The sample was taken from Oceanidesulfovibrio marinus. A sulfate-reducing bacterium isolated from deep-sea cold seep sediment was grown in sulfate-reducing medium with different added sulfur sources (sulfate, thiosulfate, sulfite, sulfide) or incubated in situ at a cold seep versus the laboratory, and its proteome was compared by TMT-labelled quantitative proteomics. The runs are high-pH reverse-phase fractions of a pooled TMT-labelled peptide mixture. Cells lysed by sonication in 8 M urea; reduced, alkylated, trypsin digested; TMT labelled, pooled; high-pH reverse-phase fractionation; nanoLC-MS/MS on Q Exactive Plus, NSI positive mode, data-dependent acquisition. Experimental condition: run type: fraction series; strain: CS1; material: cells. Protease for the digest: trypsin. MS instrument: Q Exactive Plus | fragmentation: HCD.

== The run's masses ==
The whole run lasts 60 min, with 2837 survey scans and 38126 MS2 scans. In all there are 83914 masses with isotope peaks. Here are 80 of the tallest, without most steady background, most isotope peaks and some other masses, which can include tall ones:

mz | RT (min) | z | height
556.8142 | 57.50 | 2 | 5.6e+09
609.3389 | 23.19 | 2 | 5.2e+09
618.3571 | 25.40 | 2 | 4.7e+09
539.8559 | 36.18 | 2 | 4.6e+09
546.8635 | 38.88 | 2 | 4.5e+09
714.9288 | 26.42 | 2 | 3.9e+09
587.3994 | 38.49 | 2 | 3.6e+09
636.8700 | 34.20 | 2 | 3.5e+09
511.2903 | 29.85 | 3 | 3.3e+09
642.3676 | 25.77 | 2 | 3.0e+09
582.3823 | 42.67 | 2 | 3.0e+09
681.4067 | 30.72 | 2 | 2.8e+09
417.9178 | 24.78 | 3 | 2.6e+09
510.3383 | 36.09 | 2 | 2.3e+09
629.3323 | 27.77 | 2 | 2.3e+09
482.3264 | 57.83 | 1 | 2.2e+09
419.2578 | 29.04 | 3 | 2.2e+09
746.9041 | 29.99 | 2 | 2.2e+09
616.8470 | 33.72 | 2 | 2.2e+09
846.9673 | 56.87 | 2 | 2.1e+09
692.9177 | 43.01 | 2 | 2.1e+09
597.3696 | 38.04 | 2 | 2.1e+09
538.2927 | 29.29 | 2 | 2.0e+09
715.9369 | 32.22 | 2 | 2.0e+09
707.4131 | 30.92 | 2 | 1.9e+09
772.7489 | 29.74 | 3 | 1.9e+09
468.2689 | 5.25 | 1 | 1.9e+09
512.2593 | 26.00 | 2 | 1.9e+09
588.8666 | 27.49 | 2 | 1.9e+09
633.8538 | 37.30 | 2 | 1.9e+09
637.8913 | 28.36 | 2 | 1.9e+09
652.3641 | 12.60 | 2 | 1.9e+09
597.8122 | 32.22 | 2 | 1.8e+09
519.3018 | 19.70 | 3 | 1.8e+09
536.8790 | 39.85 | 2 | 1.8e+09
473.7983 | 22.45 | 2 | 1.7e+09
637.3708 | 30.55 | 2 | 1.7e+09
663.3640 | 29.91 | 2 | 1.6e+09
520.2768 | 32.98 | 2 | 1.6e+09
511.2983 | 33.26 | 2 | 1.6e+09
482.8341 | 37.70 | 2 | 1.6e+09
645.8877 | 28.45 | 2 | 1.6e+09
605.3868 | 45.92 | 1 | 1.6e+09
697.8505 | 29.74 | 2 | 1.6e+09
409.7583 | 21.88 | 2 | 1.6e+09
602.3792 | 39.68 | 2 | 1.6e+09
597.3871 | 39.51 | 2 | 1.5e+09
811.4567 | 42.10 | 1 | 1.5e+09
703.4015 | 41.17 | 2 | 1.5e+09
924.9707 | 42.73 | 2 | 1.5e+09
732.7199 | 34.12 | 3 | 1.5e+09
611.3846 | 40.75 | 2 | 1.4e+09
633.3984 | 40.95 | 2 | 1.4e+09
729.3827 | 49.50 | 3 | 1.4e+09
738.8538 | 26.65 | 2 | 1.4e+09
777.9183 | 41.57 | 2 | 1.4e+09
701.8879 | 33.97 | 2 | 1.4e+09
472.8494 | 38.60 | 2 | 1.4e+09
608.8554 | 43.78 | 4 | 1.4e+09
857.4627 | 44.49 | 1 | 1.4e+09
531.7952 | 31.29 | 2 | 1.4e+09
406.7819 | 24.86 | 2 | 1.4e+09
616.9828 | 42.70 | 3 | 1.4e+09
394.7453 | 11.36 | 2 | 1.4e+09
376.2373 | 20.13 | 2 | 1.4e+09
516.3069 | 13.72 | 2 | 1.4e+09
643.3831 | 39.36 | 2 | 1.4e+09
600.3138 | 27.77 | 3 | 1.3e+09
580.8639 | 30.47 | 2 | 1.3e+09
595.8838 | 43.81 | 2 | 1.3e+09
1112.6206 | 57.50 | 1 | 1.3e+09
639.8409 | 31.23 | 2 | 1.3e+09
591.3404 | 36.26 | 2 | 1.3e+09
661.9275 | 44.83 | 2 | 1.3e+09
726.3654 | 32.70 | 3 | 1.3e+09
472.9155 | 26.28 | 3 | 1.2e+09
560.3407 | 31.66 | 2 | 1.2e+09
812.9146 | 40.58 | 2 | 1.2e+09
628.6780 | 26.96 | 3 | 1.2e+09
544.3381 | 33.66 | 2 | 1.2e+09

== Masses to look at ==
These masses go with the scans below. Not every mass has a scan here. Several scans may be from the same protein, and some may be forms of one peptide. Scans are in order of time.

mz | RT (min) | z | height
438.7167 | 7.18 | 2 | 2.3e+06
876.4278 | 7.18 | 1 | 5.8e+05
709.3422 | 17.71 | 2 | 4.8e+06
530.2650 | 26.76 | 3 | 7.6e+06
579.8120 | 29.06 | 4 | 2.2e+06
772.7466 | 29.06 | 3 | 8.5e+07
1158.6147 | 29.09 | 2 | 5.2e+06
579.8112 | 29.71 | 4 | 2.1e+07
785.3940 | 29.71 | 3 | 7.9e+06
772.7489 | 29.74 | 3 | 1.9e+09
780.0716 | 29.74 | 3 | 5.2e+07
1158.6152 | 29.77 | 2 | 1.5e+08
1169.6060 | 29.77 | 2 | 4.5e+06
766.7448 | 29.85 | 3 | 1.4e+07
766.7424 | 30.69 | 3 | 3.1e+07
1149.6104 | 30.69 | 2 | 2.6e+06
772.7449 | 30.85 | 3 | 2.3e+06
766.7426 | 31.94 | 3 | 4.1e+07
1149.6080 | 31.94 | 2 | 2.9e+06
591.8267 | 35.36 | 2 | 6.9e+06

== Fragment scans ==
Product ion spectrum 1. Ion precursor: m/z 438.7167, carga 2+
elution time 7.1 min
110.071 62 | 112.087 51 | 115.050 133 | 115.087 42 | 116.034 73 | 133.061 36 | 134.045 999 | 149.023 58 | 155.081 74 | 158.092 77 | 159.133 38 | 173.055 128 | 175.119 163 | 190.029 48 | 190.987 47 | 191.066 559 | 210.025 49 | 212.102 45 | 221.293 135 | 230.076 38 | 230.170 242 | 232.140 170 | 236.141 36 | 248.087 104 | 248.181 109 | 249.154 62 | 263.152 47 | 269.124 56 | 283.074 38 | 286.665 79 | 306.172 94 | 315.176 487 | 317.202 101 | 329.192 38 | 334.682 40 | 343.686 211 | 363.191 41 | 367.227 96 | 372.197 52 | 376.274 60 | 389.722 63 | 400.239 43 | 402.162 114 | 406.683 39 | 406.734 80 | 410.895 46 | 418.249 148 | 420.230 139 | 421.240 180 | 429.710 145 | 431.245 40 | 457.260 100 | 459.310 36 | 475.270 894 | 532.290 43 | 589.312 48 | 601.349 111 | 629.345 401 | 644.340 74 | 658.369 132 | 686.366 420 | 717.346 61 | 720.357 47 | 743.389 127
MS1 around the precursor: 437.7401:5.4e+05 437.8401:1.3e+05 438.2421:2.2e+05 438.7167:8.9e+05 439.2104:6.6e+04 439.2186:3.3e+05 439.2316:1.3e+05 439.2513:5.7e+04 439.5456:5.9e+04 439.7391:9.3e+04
Ions assigned: 134.05 y1+, 191.07 y2+, 248.09 y3+, 402.16 y5+, 317.20 b1+, 418.25 b2+, 475.27 b3+, 629.35 b5+, 686.37 b6+, 743.39 b7+, 116.03 y1-H2O+, 173.06 y2-H2O+, 230.08 y3-H2O+, 400.24 b2-H2O+, 457.26 b3-H2O+, 601.35 a5+, 658.37 a6+, 429.71 parent-H2O++, 115.05 int(GG), 155.08 int(GP), 212.10 int(GPG), 269.12 int(GPGG), 230.17 tag ion
Best candidate: (tmt)-STGPGGGD
Probability: 99%
From: Outer membrane homotrimeric porin (DQK91_00960, A0A6P1ZL49)

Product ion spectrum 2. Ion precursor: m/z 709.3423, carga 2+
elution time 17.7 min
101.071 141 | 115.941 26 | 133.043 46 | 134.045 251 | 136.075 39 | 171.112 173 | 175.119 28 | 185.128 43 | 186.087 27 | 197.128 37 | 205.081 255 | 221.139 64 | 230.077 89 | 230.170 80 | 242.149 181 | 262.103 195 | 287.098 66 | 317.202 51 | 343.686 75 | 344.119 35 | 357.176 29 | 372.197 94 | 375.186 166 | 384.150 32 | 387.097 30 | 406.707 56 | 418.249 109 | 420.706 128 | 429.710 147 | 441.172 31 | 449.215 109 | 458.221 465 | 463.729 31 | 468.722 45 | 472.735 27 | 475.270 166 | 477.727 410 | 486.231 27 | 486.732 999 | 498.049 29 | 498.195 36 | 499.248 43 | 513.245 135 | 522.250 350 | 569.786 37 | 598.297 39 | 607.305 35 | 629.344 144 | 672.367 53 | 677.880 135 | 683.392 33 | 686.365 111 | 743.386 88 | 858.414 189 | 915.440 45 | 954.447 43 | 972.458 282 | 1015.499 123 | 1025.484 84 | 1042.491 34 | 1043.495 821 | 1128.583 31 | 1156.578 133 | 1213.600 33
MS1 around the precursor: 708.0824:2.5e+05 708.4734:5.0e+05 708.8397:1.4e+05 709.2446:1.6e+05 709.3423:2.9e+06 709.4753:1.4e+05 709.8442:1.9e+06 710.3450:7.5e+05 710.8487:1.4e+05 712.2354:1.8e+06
Compared with scan 1, the neutral mass is about 541.25 Da heavier. The peaks in common include that scan's b1+, b2+, b3+, b5+, b6+, b7+ and y1+.
Ions assigned: 134.05 y1+, 205.08 y2+, 262.10 y3+, 375.19 y4+, 317.20 b1+, 418.25 b2+, 475.27 b3+, 629.34 b5+, 686.37 b6+, 743.39 b7+, 858.41 b8+, 915.44 b9+, 972.46 b10+, 1043.50 b11+, 1156.58 b12+, 1213.60 b13+, 357.18 y4-H2O+, 954.45 b10-H2O+, 1025.48 b11-H2O+, 1015.50 a11+, 1128.58 a12+, 186.09 int(GGA), 230.08 int(GGD), 242.15 int(GAL), 287.10 int(GGGD), 384.15 int(PGGGD), 441.17 int(PGGGDG), 230.17 tag ion
Best candidate: (tmt)-STGPGGGDGGALGAD
Probability: 99%
From: Outer membrane homotrimeric porin (DQK91_00960, A0A6P1ZL49)

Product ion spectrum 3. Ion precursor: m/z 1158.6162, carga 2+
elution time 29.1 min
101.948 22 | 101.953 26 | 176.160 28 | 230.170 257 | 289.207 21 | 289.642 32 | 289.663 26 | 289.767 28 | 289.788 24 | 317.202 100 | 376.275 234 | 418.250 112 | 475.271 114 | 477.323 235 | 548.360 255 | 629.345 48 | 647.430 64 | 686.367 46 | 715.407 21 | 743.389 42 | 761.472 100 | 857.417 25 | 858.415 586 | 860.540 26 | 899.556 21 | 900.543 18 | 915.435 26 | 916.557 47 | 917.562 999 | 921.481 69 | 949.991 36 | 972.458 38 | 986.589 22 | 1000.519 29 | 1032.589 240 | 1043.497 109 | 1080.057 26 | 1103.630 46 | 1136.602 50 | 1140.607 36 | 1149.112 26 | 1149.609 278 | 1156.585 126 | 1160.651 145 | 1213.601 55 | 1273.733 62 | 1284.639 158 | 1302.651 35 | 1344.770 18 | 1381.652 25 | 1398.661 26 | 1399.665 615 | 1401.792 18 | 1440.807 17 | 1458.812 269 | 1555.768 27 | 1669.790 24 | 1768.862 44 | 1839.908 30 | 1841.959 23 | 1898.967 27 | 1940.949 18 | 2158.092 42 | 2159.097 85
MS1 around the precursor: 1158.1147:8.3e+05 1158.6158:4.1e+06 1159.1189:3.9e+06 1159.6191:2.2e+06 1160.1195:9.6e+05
Against scan 2, the neutral mass is about 898.55 Da heavier. Shared peaks include that scan's b6+, b7+, b8+, b9+, b10+, b11+, b12+ and b13+. Moved by the same mass: scan 2's y1+ to 1032.59 (y8+ here), y2+ to 1103.63 (y9+ here), y3+ to 1160.65 (y10+ here), y4+ to 1273.73 (y11+ here).
Ions assigned: 376.28 y1+, 477.32 y2+, 548.36 y3+, 647.43 y4+, 761.47 y5+, 860.54 y6+, 917.56 y7+, 1032.59 y8+, 1103.63 y9+, 1160.65 y10+, 1273.73 y11+, 1344.77 y12+, 1401.79 y13+, 1458.81 y14+, 1841.96 y19+, 921.48 y19++, 1898.97 y20+, 949.99 y20++, 1000.52 y21++, 317.20 b1+, 418.25 b2+, 475.27 b3+, 629.35 b5+, 686.37 b6+, 743.39 b7+, 858.42 b8+, 915.44 b9+, 972.46 b10+, 1043.50 b11+, 1156.59 b12+, 1213.60 b13+, 1284.64 b14+, 1399.67 b15+, 1555.77 b17+, 1669.79 b18+, 1768.86 b19+, 1839.91 b20+, 1940.95 b21+, 899.56 y7-H2O+, 900.54 y7-NH3+, 1440.81 y14-H2O+, 1381.65 b15-H2O+, 289.21 a1+, 1149.61 parent-H2O++, 230.17 tag ion
Best candidate: (tmt)-STGPGGGDGGALGADGVNVATK(tmt)
Probability: 99%
From: Outer membrane homotrimeric porin (DQK91_00960, A0A6P1ZL49)

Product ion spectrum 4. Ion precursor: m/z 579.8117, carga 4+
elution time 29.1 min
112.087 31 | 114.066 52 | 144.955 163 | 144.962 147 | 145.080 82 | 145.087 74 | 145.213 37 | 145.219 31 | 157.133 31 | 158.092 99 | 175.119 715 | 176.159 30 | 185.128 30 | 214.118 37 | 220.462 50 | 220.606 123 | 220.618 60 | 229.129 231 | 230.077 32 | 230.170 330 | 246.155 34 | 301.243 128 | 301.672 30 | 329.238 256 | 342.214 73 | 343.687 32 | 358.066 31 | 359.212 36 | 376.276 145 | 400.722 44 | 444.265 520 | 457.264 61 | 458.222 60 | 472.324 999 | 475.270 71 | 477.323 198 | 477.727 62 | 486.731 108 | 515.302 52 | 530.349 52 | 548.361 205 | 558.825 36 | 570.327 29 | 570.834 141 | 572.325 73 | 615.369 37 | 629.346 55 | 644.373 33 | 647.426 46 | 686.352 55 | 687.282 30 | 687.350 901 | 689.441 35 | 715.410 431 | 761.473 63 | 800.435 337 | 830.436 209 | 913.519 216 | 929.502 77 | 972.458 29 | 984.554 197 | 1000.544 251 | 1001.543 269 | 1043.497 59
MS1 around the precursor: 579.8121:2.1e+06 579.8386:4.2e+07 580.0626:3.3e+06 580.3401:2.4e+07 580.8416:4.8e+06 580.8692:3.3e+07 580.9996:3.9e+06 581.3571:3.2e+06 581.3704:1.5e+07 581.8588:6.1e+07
The same neutral mass as scan 3, in a different charge state and at about the same time. Shared peaks include scan 3's b5+, b10+, b11+, y1+, y2+, y3+, y4+ and y5+.
Ions assigned: 376.28 y1+, 477.32 y2+, 548.36 y3+, 647.43 y4+, 761.47 y5+, 475.27 b3+, 572.33 b4+, 629.35 b5+, 972.46 b10+, 1043.50 b11+, 530.35 y3-H2O+, 457.26 b3-H2O+, 230.17 tag ion
Best candidate: (tmt)-STGPGGGDGGALGADGVNVATK(tmt)
Probability: 90%
From: Outer membrane homotrimeric porin (DQK91_00960, A0A6P1ZL49)

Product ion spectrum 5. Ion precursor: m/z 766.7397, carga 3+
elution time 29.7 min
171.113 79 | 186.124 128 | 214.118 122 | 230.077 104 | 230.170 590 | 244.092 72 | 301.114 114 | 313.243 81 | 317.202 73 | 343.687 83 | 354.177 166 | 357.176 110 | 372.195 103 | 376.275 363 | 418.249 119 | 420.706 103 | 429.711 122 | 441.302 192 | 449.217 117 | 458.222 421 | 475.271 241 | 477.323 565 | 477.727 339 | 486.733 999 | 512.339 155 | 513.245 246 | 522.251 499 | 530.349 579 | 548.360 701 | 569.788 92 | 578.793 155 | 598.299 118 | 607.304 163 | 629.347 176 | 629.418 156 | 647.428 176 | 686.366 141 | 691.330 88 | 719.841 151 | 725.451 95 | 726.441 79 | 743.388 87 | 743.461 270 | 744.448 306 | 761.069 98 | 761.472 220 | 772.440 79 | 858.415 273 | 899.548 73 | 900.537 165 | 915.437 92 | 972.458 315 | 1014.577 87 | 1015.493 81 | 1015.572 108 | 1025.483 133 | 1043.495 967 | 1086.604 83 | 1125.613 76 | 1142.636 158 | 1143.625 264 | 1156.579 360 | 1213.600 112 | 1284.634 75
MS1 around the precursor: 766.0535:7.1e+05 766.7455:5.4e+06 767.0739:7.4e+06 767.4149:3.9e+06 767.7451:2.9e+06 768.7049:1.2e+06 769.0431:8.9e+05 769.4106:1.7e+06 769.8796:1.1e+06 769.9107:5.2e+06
Ions assigned: no ion series assigned
Best candidate: not identified

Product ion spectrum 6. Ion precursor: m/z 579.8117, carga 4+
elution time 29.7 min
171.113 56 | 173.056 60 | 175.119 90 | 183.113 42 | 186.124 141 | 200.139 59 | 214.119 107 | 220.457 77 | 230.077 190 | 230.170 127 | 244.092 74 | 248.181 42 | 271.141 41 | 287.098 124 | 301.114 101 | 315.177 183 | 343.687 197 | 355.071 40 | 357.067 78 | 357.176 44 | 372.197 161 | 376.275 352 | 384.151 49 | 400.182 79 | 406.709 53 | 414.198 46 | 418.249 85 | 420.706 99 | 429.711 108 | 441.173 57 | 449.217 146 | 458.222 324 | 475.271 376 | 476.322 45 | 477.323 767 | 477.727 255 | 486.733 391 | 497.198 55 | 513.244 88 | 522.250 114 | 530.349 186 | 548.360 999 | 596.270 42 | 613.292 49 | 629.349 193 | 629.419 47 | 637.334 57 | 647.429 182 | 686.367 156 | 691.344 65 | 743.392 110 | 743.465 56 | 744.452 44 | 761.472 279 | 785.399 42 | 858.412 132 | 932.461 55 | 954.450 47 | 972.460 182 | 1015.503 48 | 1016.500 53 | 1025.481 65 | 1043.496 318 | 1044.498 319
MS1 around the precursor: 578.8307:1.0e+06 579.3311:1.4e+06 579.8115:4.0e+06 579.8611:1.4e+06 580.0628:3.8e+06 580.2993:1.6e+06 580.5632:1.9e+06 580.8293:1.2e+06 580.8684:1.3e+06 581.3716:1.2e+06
Same precursor as scan 4. The peaks in common include scan 4's b5+, b10+, b11+, y1+, y2+, y3+, y4+ and y5+.
Ions assigned: 376.28 y1+, 477.32 y2+, 548.36 y3+, 647.43 y4+, 761.47 y5+, 418.25 b2+, 475.27 b3+, 629.35 b5+, 686.37 b6+, 743.39 b7+, 858.41 b8+, 972.46 b10+, 1043.50 b11+, 530.35 y3-H2O+, 629.42 y4-H2O+, 743.47 y5-H2O+, 744.45 y5-NH3+, 954.45 b10-H2O+, 1025.48 b11-H2O+, 1015.50 a11+, 171.11 int(LG), 173.06 int(GD), 186.12 int(VN-CO), 214.12 int(VN), 230.08 int(GGD), 244.09 int(GAD), 271.14 int(GVN), 287.10 int(GGGD), 301.11 int(DGGA), 357.18 int(LGAD), 384.15 int(PGGGD), 441.17 int(PGGGDG), 230.17 tag ion, 1016.50 a11+ 13C, 1044.50 b11+ 13C
Best candidate: (tmt)-STGPGGGDGGALGADGVNVATK(tmt)
Probability: 99%
From: Outer membrane homotrimeric porin (DQK91_00960, A0A6P1ZL49)

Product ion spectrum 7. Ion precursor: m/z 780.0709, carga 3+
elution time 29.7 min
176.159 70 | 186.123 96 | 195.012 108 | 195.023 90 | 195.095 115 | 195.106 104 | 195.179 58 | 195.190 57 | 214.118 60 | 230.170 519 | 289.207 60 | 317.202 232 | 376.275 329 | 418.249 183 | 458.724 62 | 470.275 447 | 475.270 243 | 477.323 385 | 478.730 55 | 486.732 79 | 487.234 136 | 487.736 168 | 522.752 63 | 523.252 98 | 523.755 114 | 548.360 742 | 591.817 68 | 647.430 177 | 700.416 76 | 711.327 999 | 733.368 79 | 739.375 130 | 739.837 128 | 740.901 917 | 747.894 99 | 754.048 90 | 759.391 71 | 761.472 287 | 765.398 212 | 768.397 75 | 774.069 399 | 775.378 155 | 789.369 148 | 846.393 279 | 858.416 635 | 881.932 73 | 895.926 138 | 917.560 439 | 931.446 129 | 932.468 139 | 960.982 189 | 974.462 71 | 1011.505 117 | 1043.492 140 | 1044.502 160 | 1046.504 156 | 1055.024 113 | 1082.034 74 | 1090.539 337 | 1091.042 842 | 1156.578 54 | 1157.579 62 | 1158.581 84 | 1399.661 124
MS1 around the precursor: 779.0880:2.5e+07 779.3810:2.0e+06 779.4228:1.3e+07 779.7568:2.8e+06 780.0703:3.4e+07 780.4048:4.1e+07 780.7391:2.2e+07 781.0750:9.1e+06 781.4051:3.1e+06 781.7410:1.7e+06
Relative to scan 3, this peptide measures about 21.97 Da heavier. Shared peaks include scan 3's b11+, b12+, y1+, y2+, y3+, y4+, y5+ and y7+. Shifted by that mass, divided by the ion's charge: scan 3's y19++ to 932.47, y20++ to 960.98, y21++ to 1011.51.
Ions assigned: 376.28 y1+, 477.32 y2+, 548.36 y3+, 647.43 y4+, 761.47 y5+, 917.56 y7+, 591.82 y10++, 740.90 y14++, 932.47 y19++, 960.98 y20++, 1011.51 y21++, 317.20 b1+, 418.25 b2+, 475.27 b3+, 858.42 b8+, 1043.49 b11+, 1156.58 b12+, 289.21 a1+, 774.07 parent-H2O+++, 186.12 int(VN-CO), 214.12 int(VN), 230.17 tag ion, 1044.50 b11+ 13C, 1157.58 b12+ 13C, 1158.58 b12+ 13C2
Best candidate: (tmt)-STGPGGGDGGALGADGVNVATK(tmt), carrying a sodium ion in place of a proton (+21.982 Da) at an undetermined site
Probability: 90%
From: Outer membrane homotrimeric porin (DQK91_00960, A0A6P1ZL49)

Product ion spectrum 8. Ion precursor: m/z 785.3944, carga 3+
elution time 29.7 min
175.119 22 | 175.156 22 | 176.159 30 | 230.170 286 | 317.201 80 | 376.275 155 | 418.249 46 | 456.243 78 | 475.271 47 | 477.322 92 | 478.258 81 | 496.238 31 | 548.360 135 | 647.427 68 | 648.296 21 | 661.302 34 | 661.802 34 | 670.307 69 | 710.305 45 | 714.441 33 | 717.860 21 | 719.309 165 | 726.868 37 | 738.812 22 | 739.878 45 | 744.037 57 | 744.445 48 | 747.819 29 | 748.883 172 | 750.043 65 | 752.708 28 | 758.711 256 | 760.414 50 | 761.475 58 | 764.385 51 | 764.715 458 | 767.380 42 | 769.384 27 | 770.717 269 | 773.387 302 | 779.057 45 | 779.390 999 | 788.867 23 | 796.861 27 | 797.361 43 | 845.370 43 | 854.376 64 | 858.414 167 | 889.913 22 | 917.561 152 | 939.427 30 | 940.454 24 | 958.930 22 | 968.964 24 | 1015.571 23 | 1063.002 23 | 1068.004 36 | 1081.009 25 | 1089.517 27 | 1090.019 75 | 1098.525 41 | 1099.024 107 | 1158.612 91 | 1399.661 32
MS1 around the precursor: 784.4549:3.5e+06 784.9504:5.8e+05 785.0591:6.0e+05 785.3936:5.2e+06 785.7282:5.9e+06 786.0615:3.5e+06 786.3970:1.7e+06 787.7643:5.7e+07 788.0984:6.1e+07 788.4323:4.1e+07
Ions assigned: 376.28 y1+, 477.32 y2+, 548.36 y3+, 647.43 y4+, 761.48 y5+, 917.56 y7+, 748.88 y14++, 940.45 y19++, 968.96 y20++, 317.20 b1+, 418.25 b2+, 475.27 b3+, 858.41 b8+, 744.45 y5-NH3+, 739.88 y14-H2O++, 779.39 parent-H2O+++, 230.17 tag ion
Best candidate: (tmt)-STGPGGGDGGALGADGVNVATK(tmt) with a calcium ion in place of two protons (+37.947 Da); the site is not settled
Probability: 40%
From: Outer membrane homotrimeric porin (DQK91_00960, A0A6P1ZL49), if the peptide is right

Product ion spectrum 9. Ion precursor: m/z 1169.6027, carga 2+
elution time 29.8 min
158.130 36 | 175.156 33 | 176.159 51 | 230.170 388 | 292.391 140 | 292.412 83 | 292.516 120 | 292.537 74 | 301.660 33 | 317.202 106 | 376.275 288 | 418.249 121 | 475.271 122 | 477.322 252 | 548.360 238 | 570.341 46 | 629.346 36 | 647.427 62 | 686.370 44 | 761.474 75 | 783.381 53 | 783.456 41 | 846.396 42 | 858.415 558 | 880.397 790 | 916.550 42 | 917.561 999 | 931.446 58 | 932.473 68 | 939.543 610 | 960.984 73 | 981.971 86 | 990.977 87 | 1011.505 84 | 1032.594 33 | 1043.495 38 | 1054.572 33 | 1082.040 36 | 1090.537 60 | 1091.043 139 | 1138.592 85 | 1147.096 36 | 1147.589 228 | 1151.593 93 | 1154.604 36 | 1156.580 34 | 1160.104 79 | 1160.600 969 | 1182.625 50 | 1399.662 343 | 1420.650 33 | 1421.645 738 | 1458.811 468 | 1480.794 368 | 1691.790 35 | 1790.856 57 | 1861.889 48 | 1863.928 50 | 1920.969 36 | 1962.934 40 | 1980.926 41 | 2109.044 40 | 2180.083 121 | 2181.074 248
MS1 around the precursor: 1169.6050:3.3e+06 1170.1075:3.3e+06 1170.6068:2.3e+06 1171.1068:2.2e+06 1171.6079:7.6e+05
Same neutral mass as scan 7, at another charge and at about the same time. The peaks in common include scan 7's y2+, y3+, y4+, y5+, y7+, y19++, y20++ and y21++.
Ions assigned: 376.28 y1+, 477.32 y2+, 548.36 y3+, 647.43 y4+, 761.47 y5+, 917.56 y7+, 1054.57 y8+, 1182.63 y10+, 1480.79 y14+, 1863.93 y19+, 932.47 y19++, 1920.97 y20+, 960.98 y20++, 1011.51 y21++, 317.20 b1+, 418.25 b2+, 475.27 b3+, 629.35 b5+, 686.37 b6+, 858.42 b8+, 1043.50 b11+, 1156.58 b12+, 1421.65 b15+, 1691.79 b18+, 1790.86 b19+, 1861.89 b20+, 1962.93 b21+, 1160.60 parent-H2O++, 230.17 tag ion
Best candidate: (tmt)-STGPGGGDGGALGADGVNVATK(tmt) with a sodium ion in place of a proton (+21.982 Da); the site is not settled
Probability: 90%
From: Outer membrane homotrimeric porin (DQK91_00960, A0A6P1ZL49)

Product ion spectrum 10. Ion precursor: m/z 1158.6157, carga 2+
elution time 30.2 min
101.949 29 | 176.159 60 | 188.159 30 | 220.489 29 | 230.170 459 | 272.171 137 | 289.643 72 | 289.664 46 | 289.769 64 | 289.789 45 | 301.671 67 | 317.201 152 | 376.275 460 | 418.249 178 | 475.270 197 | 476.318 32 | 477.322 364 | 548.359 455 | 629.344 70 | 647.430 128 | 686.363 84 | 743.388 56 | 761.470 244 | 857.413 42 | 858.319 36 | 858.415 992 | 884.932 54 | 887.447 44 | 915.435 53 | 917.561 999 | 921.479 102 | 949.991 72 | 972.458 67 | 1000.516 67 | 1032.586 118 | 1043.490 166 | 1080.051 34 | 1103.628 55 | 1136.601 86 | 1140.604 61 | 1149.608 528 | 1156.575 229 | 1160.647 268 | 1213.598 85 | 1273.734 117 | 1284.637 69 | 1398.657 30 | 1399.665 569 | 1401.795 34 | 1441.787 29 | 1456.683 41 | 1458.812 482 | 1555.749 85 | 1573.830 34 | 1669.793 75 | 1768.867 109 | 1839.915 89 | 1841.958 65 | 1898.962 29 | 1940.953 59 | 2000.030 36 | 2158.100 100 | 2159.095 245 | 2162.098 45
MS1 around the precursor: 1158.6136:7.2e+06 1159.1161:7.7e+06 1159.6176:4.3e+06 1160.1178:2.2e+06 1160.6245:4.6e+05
The same neutral mass as scan 4, at another charge. Recurring here: scan 4's b5+, b10+, b11+, y1+, y2+, y3+, y4+ and y5+.
Ions assigned: 376.28 y1+, 477.32 y2+, 548.36 y3+, 647.43 y4+, 761.47 y5+, 917.56 y7+, 1032.59 y8+, 1103.63 y9+, 1160.65 y10+, 1273.73 y11+, 1401.80 y13+, 1458.81 y14+, 1573.83 y15+, 1841.96 y19+, 921.48 y19++, 1898.96 y20+, 949.99 y20++, 2000.03 y21+, 1000.52 y21++, 317.20 b1+, 418.25 b2+, 475.27 b3+, 629.34 b5+, 686.36 b6+, 743.39 b7+, 858.42 b8+, 915.44 b9+, 972.46 b10+, 1043.49 b11+, 1156.58 b12+, 1213.60 b13+, 1284.64 b14+, 1399.67 b15+, 1456.68 b16+, 1555.75 b17+, 1669.79 b18+, 1768.87 b19+, 1839.92 b20+, 1940.95 b21+, 1441.79 y14-NH3+, 1149.61 parent-H2O++, 230.17 tag ion
Best candidate: (tmt)-STGPGGGDGGALGADGVNVATK(tmt)
Probability: 99%
From: Outer membrane homotrimeric porin (DQK91_00960, A0A6P1ZL49)

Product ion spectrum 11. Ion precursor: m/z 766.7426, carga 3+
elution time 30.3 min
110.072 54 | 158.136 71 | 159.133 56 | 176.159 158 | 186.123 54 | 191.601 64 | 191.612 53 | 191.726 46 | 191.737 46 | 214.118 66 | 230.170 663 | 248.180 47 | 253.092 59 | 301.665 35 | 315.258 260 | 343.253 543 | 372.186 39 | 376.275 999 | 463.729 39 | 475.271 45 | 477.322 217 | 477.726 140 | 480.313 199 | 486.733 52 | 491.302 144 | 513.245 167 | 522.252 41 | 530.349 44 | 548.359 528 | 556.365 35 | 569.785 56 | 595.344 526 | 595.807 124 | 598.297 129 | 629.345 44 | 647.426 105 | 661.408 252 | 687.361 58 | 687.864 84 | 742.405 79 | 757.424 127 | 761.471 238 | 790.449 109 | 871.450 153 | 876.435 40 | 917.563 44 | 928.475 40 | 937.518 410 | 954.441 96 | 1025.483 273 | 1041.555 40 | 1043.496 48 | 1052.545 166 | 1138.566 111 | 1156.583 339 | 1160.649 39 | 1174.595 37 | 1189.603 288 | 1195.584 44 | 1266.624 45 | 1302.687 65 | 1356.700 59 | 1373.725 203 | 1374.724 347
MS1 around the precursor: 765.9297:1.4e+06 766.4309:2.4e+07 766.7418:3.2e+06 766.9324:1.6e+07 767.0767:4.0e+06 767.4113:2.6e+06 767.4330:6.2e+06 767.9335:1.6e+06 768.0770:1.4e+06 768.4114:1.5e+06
Relative to scan 10, this peptide measures about 18.01 Da lighter. Shared peaks include that scan's b5+, y1+, y2+, y3+, y4+, y5+, y7+ and y10+. Moved by the same mass: that scan's b10+ to 954.44, b11+ to 1025.48, b12+ to 1138.57, b13+ to 1195.58, b14+ to 1266.62.
Ions assigned: 376.28 y1+, 477.32 y2+, 548.36 y3+, 647.43 y4+, 761.47 y5+, 917.56 y7+, 1160.65 y10+, 475.27 b3+, 629.35 b5+, 954.44 b10+, 1025.48 b11+, 1138.57 b12+, 1195.58 b13+, 1266.62 b14+, 530.35 y3-H2O+, 230.17 tag ion
Best candidate: (tmt)-STGPGGGD(-h2o)GGALGADGVNVATK(tmt)
Probability: 80%
From: Outer membrane homotrimeric porin (DQK91_00960, A0A6P1ZL49), if the peptide is right

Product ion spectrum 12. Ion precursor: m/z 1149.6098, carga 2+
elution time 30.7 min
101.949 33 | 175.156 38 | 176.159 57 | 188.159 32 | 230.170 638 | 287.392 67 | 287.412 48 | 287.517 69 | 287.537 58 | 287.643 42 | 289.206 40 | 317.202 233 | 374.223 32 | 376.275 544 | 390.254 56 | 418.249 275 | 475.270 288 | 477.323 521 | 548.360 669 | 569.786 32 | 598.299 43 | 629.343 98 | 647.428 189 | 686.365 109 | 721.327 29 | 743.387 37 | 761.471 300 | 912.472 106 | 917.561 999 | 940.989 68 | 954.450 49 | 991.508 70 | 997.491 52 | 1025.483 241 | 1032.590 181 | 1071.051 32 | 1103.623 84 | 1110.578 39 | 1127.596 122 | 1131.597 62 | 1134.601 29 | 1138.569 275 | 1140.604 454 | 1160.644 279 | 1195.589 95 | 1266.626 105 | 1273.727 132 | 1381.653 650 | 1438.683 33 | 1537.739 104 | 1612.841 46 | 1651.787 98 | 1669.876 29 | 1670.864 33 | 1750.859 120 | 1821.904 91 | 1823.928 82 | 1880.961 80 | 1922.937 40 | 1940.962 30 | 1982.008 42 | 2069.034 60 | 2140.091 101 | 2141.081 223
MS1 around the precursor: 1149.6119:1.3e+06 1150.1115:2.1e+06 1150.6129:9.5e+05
Relative to scan 10, the neutral mass is about 18.01 Da lighter. The peaks in common include that scan's y3+, y4+, y5+, y7+, y8+, y9+, y10+ and y11+. Moved by the same mass: that scan's b10+ to 954.45, b11+ to 1025.48, b12+ to 1138.57, b13+ to 1195.59, b14+ to 1266.63.
Ions assigned: 376.28 y1+, 477.32 y2+, 548.36 y3+, 647.43 y4+, 761.47 y5+, 917.56 y7+, 1032.59 y8+, 1103.62 y9+, 1160.64 y10+, 1273.73 y11+, 1612.84 y16+, 1669.88 y17+, 1823.93 y19+, 912.47 y19++, 1880.96 y20+, 940.99 y20++, 1982.01 y21+, 991.51 y21++, 317.20 b1+, 418.25 b2+, 475.27 b3+, 629.34 b5+, 686.37 b6+, 743.39 b7+, 954.45 b10+, 1025.48 b11+, 1138.57 b12+, 1195.59 b13+, 1266.63 b14+, 1381.65 b15+, 1438.68 b16+, 1537.74 b17+, 1651.79 b18+, 1750.86 b19+, 1821.90 b20+, 1922.94 b21+, 289.21 a1+, 390.25 a2+, 997.49 a11+, 1110.58 a12+, 1140.60 parent-H2O++, 230.17 tag ion
Best candidate: (tmt)-STGPGGGD(-h2o)GGALGADGVNVATK(tmt)
Probability: 85%
From: Outer membrane homotrimeric porin (DQK91_00960, A0A6P1ZL49)

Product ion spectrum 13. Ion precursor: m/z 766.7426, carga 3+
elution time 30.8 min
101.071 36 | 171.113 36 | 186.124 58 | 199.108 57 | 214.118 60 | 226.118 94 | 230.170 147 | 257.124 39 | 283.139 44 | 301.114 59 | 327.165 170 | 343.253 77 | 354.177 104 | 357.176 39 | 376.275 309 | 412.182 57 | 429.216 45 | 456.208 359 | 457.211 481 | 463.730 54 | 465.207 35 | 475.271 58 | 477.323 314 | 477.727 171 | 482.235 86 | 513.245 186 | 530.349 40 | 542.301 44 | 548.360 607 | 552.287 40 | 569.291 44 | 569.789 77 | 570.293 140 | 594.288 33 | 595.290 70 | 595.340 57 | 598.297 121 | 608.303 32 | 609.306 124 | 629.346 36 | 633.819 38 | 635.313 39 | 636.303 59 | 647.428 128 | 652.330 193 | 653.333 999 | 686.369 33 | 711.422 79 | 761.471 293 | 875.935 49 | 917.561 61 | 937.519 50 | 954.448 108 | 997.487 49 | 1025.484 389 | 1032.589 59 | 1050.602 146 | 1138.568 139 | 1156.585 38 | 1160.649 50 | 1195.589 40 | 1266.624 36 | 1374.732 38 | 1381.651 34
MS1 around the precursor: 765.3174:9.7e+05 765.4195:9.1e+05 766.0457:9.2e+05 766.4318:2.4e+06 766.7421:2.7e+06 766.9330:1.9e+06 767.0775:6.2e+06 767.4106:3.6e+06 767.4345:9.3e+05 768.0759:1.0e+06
Same neutral mass as scan 12, in a different charge state and at about the same time. Recurring here: scan 12's y1+, y2+, y3+, y4+, y5+, y7+, y8+ and y10+.
Ions assigned: 376.28 y1+, 477.32 y2+, 548.36 y3+, 647.43 y4+, 761.47 y5+, 917.56 y7+, 1032.59 y8+, 1160.65 y10+, 475.27 b3+, 629.35 b5+, 686.37 b6+, 954.45 b10+, 1025.48 b11+, 1138.57 b12+, 1195.59 b13+, 1266.62 b14+, 1381.65 b15+, 530.35 y3-H2O+, 997.49 a11+, 301.11 int(GADG), 357.18 int(LGAD), 230.17 tag ion
Best candidate: (tmt)-STGPGGGD(-h2o)GGALGADGVNVATK(tmt)
Probability: 85%
From: Outer membrane homotrimeric porin (DQK91_00960, A0A6P1ZL49)

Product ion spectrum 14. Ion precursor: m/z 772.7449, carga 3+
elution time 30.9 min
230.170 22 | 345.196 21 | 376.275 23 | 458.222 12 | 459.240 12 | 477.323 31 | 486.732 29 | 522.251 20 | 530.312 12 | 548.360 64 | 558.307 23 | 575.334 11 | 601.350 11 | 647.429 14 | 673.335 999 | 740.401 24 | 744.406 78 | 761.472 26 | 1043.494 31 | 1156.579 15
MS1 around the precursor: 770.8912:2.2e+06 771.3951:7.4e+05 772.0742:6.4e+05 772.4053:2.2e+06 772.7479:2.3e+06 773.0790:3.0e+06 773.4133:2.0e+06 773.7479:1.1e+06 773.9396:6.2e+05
Same neutral mass as scan 10, at another charge. Shared peaks include scan 10's b11+, b12+, y1+, y2+, y3+, y4+ and y5+.
Ions assigned: 376.28 y1+, 477.32 y2+, 548.36 y3+, 647.43 y4+, 761.47 y5+, 1043.49 b11+, 1156.58 b12+, 230.17 tag ion
Best candidate: (tmt)-STGPGGGDGGALGADGVNVATK(tmt)
Probability: 90%
From: Outer membrane homotrimeric porin (DQK91_00960, A0A6P1ZL49)

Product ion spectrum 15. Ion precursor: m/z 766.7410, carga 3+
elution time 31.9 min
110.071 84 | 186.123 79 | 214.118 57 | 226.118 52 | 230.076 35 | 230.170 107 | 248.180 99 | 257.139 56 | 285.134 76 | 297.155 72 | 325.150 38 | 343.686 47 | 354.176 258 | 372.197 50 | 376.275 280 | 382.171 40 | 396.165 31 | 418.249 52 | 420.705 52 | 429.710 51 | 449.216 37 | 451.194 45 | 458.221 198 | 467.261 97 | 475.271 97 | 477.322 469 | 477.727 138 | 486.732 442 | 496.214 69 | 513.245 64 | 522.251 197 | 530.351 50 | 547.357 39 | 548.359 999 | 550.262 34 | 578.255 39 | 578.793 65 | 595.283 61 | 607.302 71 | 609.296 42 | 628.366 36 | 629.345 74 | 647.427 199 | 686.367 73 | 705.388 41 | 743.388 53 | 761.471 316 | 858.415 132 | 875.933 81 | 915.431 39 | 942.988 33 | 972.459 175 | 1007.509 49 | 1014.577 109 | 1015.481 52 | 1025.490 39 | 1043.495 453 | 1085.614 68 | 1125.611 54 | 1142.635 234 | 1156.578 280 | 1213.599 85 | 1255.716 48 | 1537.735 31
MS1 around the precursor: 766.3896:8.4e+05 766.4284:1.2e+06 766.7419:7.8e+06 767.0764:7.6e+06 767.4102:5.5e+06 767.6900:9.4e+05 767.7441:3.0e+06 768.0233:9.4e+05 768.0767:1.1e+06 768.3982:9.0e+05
Same neutral mass as scan 12, at another charge. A modification may sit on another residue here, which would move the fragments between the two sites. Shared peaks include that scan's b6+, b7+, b17+, y1+, y2+, y3+, y4+ and y5+.
Ions assigned: 376.28 y1+, 477.32 y2+, 548.36 y3+, 647.43 y4+, 761.47 y5+, 1014.58 y8+, 1085.61 y9+, 1142.64 y10+, 1255.72 y11+, 628.37 y11++, 418.25 b2+, 475.27 b3+, 629.35 b5+, 686.37 b6+, 743.39 b7+, 858.42 b8+, 915.43 b9+, 972.46 b10+, 1043.50 b11+, 1156.58 b12+, 1213.60 b13+, 1537.74 b17+, 530.35 y3-H2O+, 1125.61 y10-NH3+, 1025.49 b11-H2O+, 186.12 int(VN-CO), 214.12 int(VN), 230.08 int(GGD), 325.15 int(AD(-h2o)GV), 230.17 tag ion
Best candidate: (tmt)-STGPGGGDGGALGAD(-h2o)GVNVATK(tmt)
Probability: 85%
From: Outer membrane homotrimeric porin (DQK91_00960, A0A6P1ZL49)

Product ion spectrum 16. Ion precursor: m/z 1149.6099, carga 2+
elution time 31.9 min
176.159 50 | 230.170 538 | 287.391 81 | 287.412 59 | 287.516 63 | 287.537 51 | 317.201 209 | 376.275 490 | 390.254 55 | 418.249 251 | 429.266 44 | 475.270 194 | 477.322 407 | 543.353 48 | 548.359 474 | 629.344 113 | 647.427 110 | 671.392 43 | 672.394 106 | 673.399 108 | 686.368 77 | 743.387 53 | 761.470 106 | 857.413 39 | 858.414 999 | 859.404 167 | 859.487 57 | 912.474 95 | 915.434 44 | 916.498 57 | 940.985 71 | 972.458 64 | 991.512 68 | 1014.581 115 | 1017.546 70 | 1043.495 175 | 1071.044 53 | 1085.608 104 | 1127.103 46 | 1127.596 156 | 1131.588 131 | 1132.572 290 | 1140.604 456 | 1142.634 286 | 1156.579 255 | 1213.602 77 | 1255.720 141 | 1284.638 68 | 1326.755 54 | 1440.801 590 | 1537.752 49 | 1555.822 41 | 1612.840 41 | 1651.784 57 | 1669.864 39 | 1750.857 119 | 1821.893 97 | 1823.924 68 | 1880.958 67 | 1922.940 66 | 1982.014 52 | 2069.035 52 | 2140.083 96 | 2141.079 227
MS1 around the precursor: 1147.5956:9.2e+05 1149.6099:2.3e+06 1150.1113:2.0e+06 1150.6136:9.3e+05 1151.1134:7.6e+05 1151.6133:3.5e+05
Same precursor as scan 12. A modification may sit on another residue here, which would move the fragments between the two sites. Recurring here: that scan's y16+, y17+, y19+, y19++, y20+, y20++, y21+ and y21++.
Ions assigned: 376.28 y1+, 477.32 y2+, 548.36 y3+, 647.43 y4+, 761.47 y5+, 1014.58 y8+, 1085.61 y9+, 1142.63 y10+, 1255.72 y11+, 1326.76 y12+, 1440.80 y14+, 1555.82 y15+, 1612.84 y16+, 1669.86 y17+, 1823.92 y19+, 912.47 y19++, 1880.96 y20+, 940.99 y20++, 1982.01 y21+, 991.51 y21++, 317.20 b1+, 418.25 b2+, 475.27 b3+, 629.34 b5+, 686.37 b6+, 743.39 b7+, 858.41 b8+, 915.43 b9+, 972.46 b10+, 1043.50 b11+, 1156.58 b12+, 1213.60 b13+, 1284.64 b14+, 1537.75 b17+, 1651.78 b18+, 1750.86 b19+, 1821.89 b20+, 1922.94 b21+, 390.25 a2+, 1140.60 parent-H2O++, 230.17 tag ion
Best candidate: (tmt)-STGPGGGDGGALGAD(-h2o)GVNVATK(tmt)
Probability: 85%
From: Outer membrane homotrimeric porin (DQK91_00960, A0A6P1ZL49)

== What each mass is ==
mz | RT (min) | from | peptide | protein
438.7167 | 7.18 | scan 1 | (tmt)-STGPGGGD | Outer membrane homotrimeric porin (A0A6P1ZL49)
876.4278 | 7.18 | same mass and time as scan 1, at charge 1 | (tmt)-STGPGGGD | Outer membrane homotrimeric porin (A0A6P1ZL49)
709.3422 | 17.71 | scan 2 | (tmt)-STGPGGGDGGALGAD | Outer membrane homotrimeric porin (A0A6P1ZL49)
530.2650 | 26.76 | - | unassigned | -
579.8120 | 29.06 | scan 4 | (tmt)-STGPGGGDGGALGADGVNVATK(tmt) | Outer membrane homotrimeric porin (A0A6P1ZL49)
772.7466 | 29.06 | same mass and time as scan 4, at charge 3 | (tmt)-STGPGGGDGGALGADGVNVATK(tmt) | Outer membrane homotrimeric porin (A0A6P1ZL49)
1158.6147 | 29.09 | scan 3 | (tmt)-STGPGGGDGGALGADGVNVATK(tmt) | Outer membrane homotrimeric porin (A0A6P1ZL49)
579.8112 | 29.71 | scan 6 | (tmt)-STGPGGGDGGALGADGVNVATK(tmt) | Outer membrane homotrimeric porin (A0A6P1ZL49)
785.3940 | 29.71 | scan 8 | (tmt)-STGPGGGDGGALGADGVNVATK(tmt) with a calcium ion in place of two protons (+37.947 Da) (unlocalised) (only a guess) | Outer membrane homotrimeric porin (A0A6P1ZL49), if the peptide is right
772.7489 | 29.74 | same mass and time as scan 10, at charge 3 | (tmt)-STGPGGGDGGALGADGVNVATK(tmt) | Outer membrane homotrimeric porin (A0A6P1ZL49)
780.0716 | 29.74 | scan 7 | (tmt)-STGPGGGDGGALGADGVNVATK(tmt) with a sodium ion in place of a proton (+21.982 Da) (unlocalised) | Outer membrane homotrimeric porin (A0A6P1ZL49)
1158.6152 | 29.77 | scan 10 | (tmt)-STGPGGGDGGALGADGVNVATK(tmt) | Outer membrane homotrimeric porin (A0A6P1ZL49)
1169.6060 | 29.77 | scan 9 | (tmt)-STGPGGGDGGALGADGVNVATK(tmt) with a sodium ion in place of a proton (+21.982 Da) (unlocalised) | Outer membrane homotrimeric porin (A0A6P1ZL49)
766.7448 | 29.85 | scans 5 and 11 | (tmt)-STGPGGGD(-h2o)GGALGADGVNVATK(tmt) (uncertain) | Outer membrane homotrimeric porin (A0A6P1ZL49), if the peptide is right
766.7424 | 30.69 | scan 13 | (tmt)-STGPGGGD(-h2o)GGALGADGVNVATK(tmt) | Outer membrane homotrimeric porin (A0A6P1ZL49)
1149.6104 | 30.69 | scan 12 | (tmt)-STGPGGGD(-h2o)GGALGADGVNVATK(tmt) | Outer membrane homotrimeric porin (A0A6P1ZL49)
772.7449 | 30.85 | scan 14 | (tmt)-STGPGGGDGGALGADGVNVATK(tmt) | Outer membrane homotrimeric porin (A0A6P1ZL49)
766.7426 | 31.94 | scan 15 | (tmt)-STGPGGGDGGALGAD(-h2o)GVNVATK(tmt) | Outer membrane homotrimeric porin (A0A6P1ZL49)
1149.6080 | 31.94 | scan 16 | (tmt)-STGPGGGDGGALGAD(-h2o)GVNVATK(tmt) | Outer membrane homotrimeric porin (A0A6P1ZL49)
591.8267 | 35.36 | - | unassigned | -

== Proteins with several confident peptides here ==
- Scans 1, 2, 3, 4, 6, 7, 9, 10, 12, 13, 14, 15 and 16: 3 peptides of Outer membrane homotrimeric porin (DQK91_00960, A0A6P1ZL49). These scans cover residues 91-112 of its 534 residues. Scans 8 and 11 may belong here too.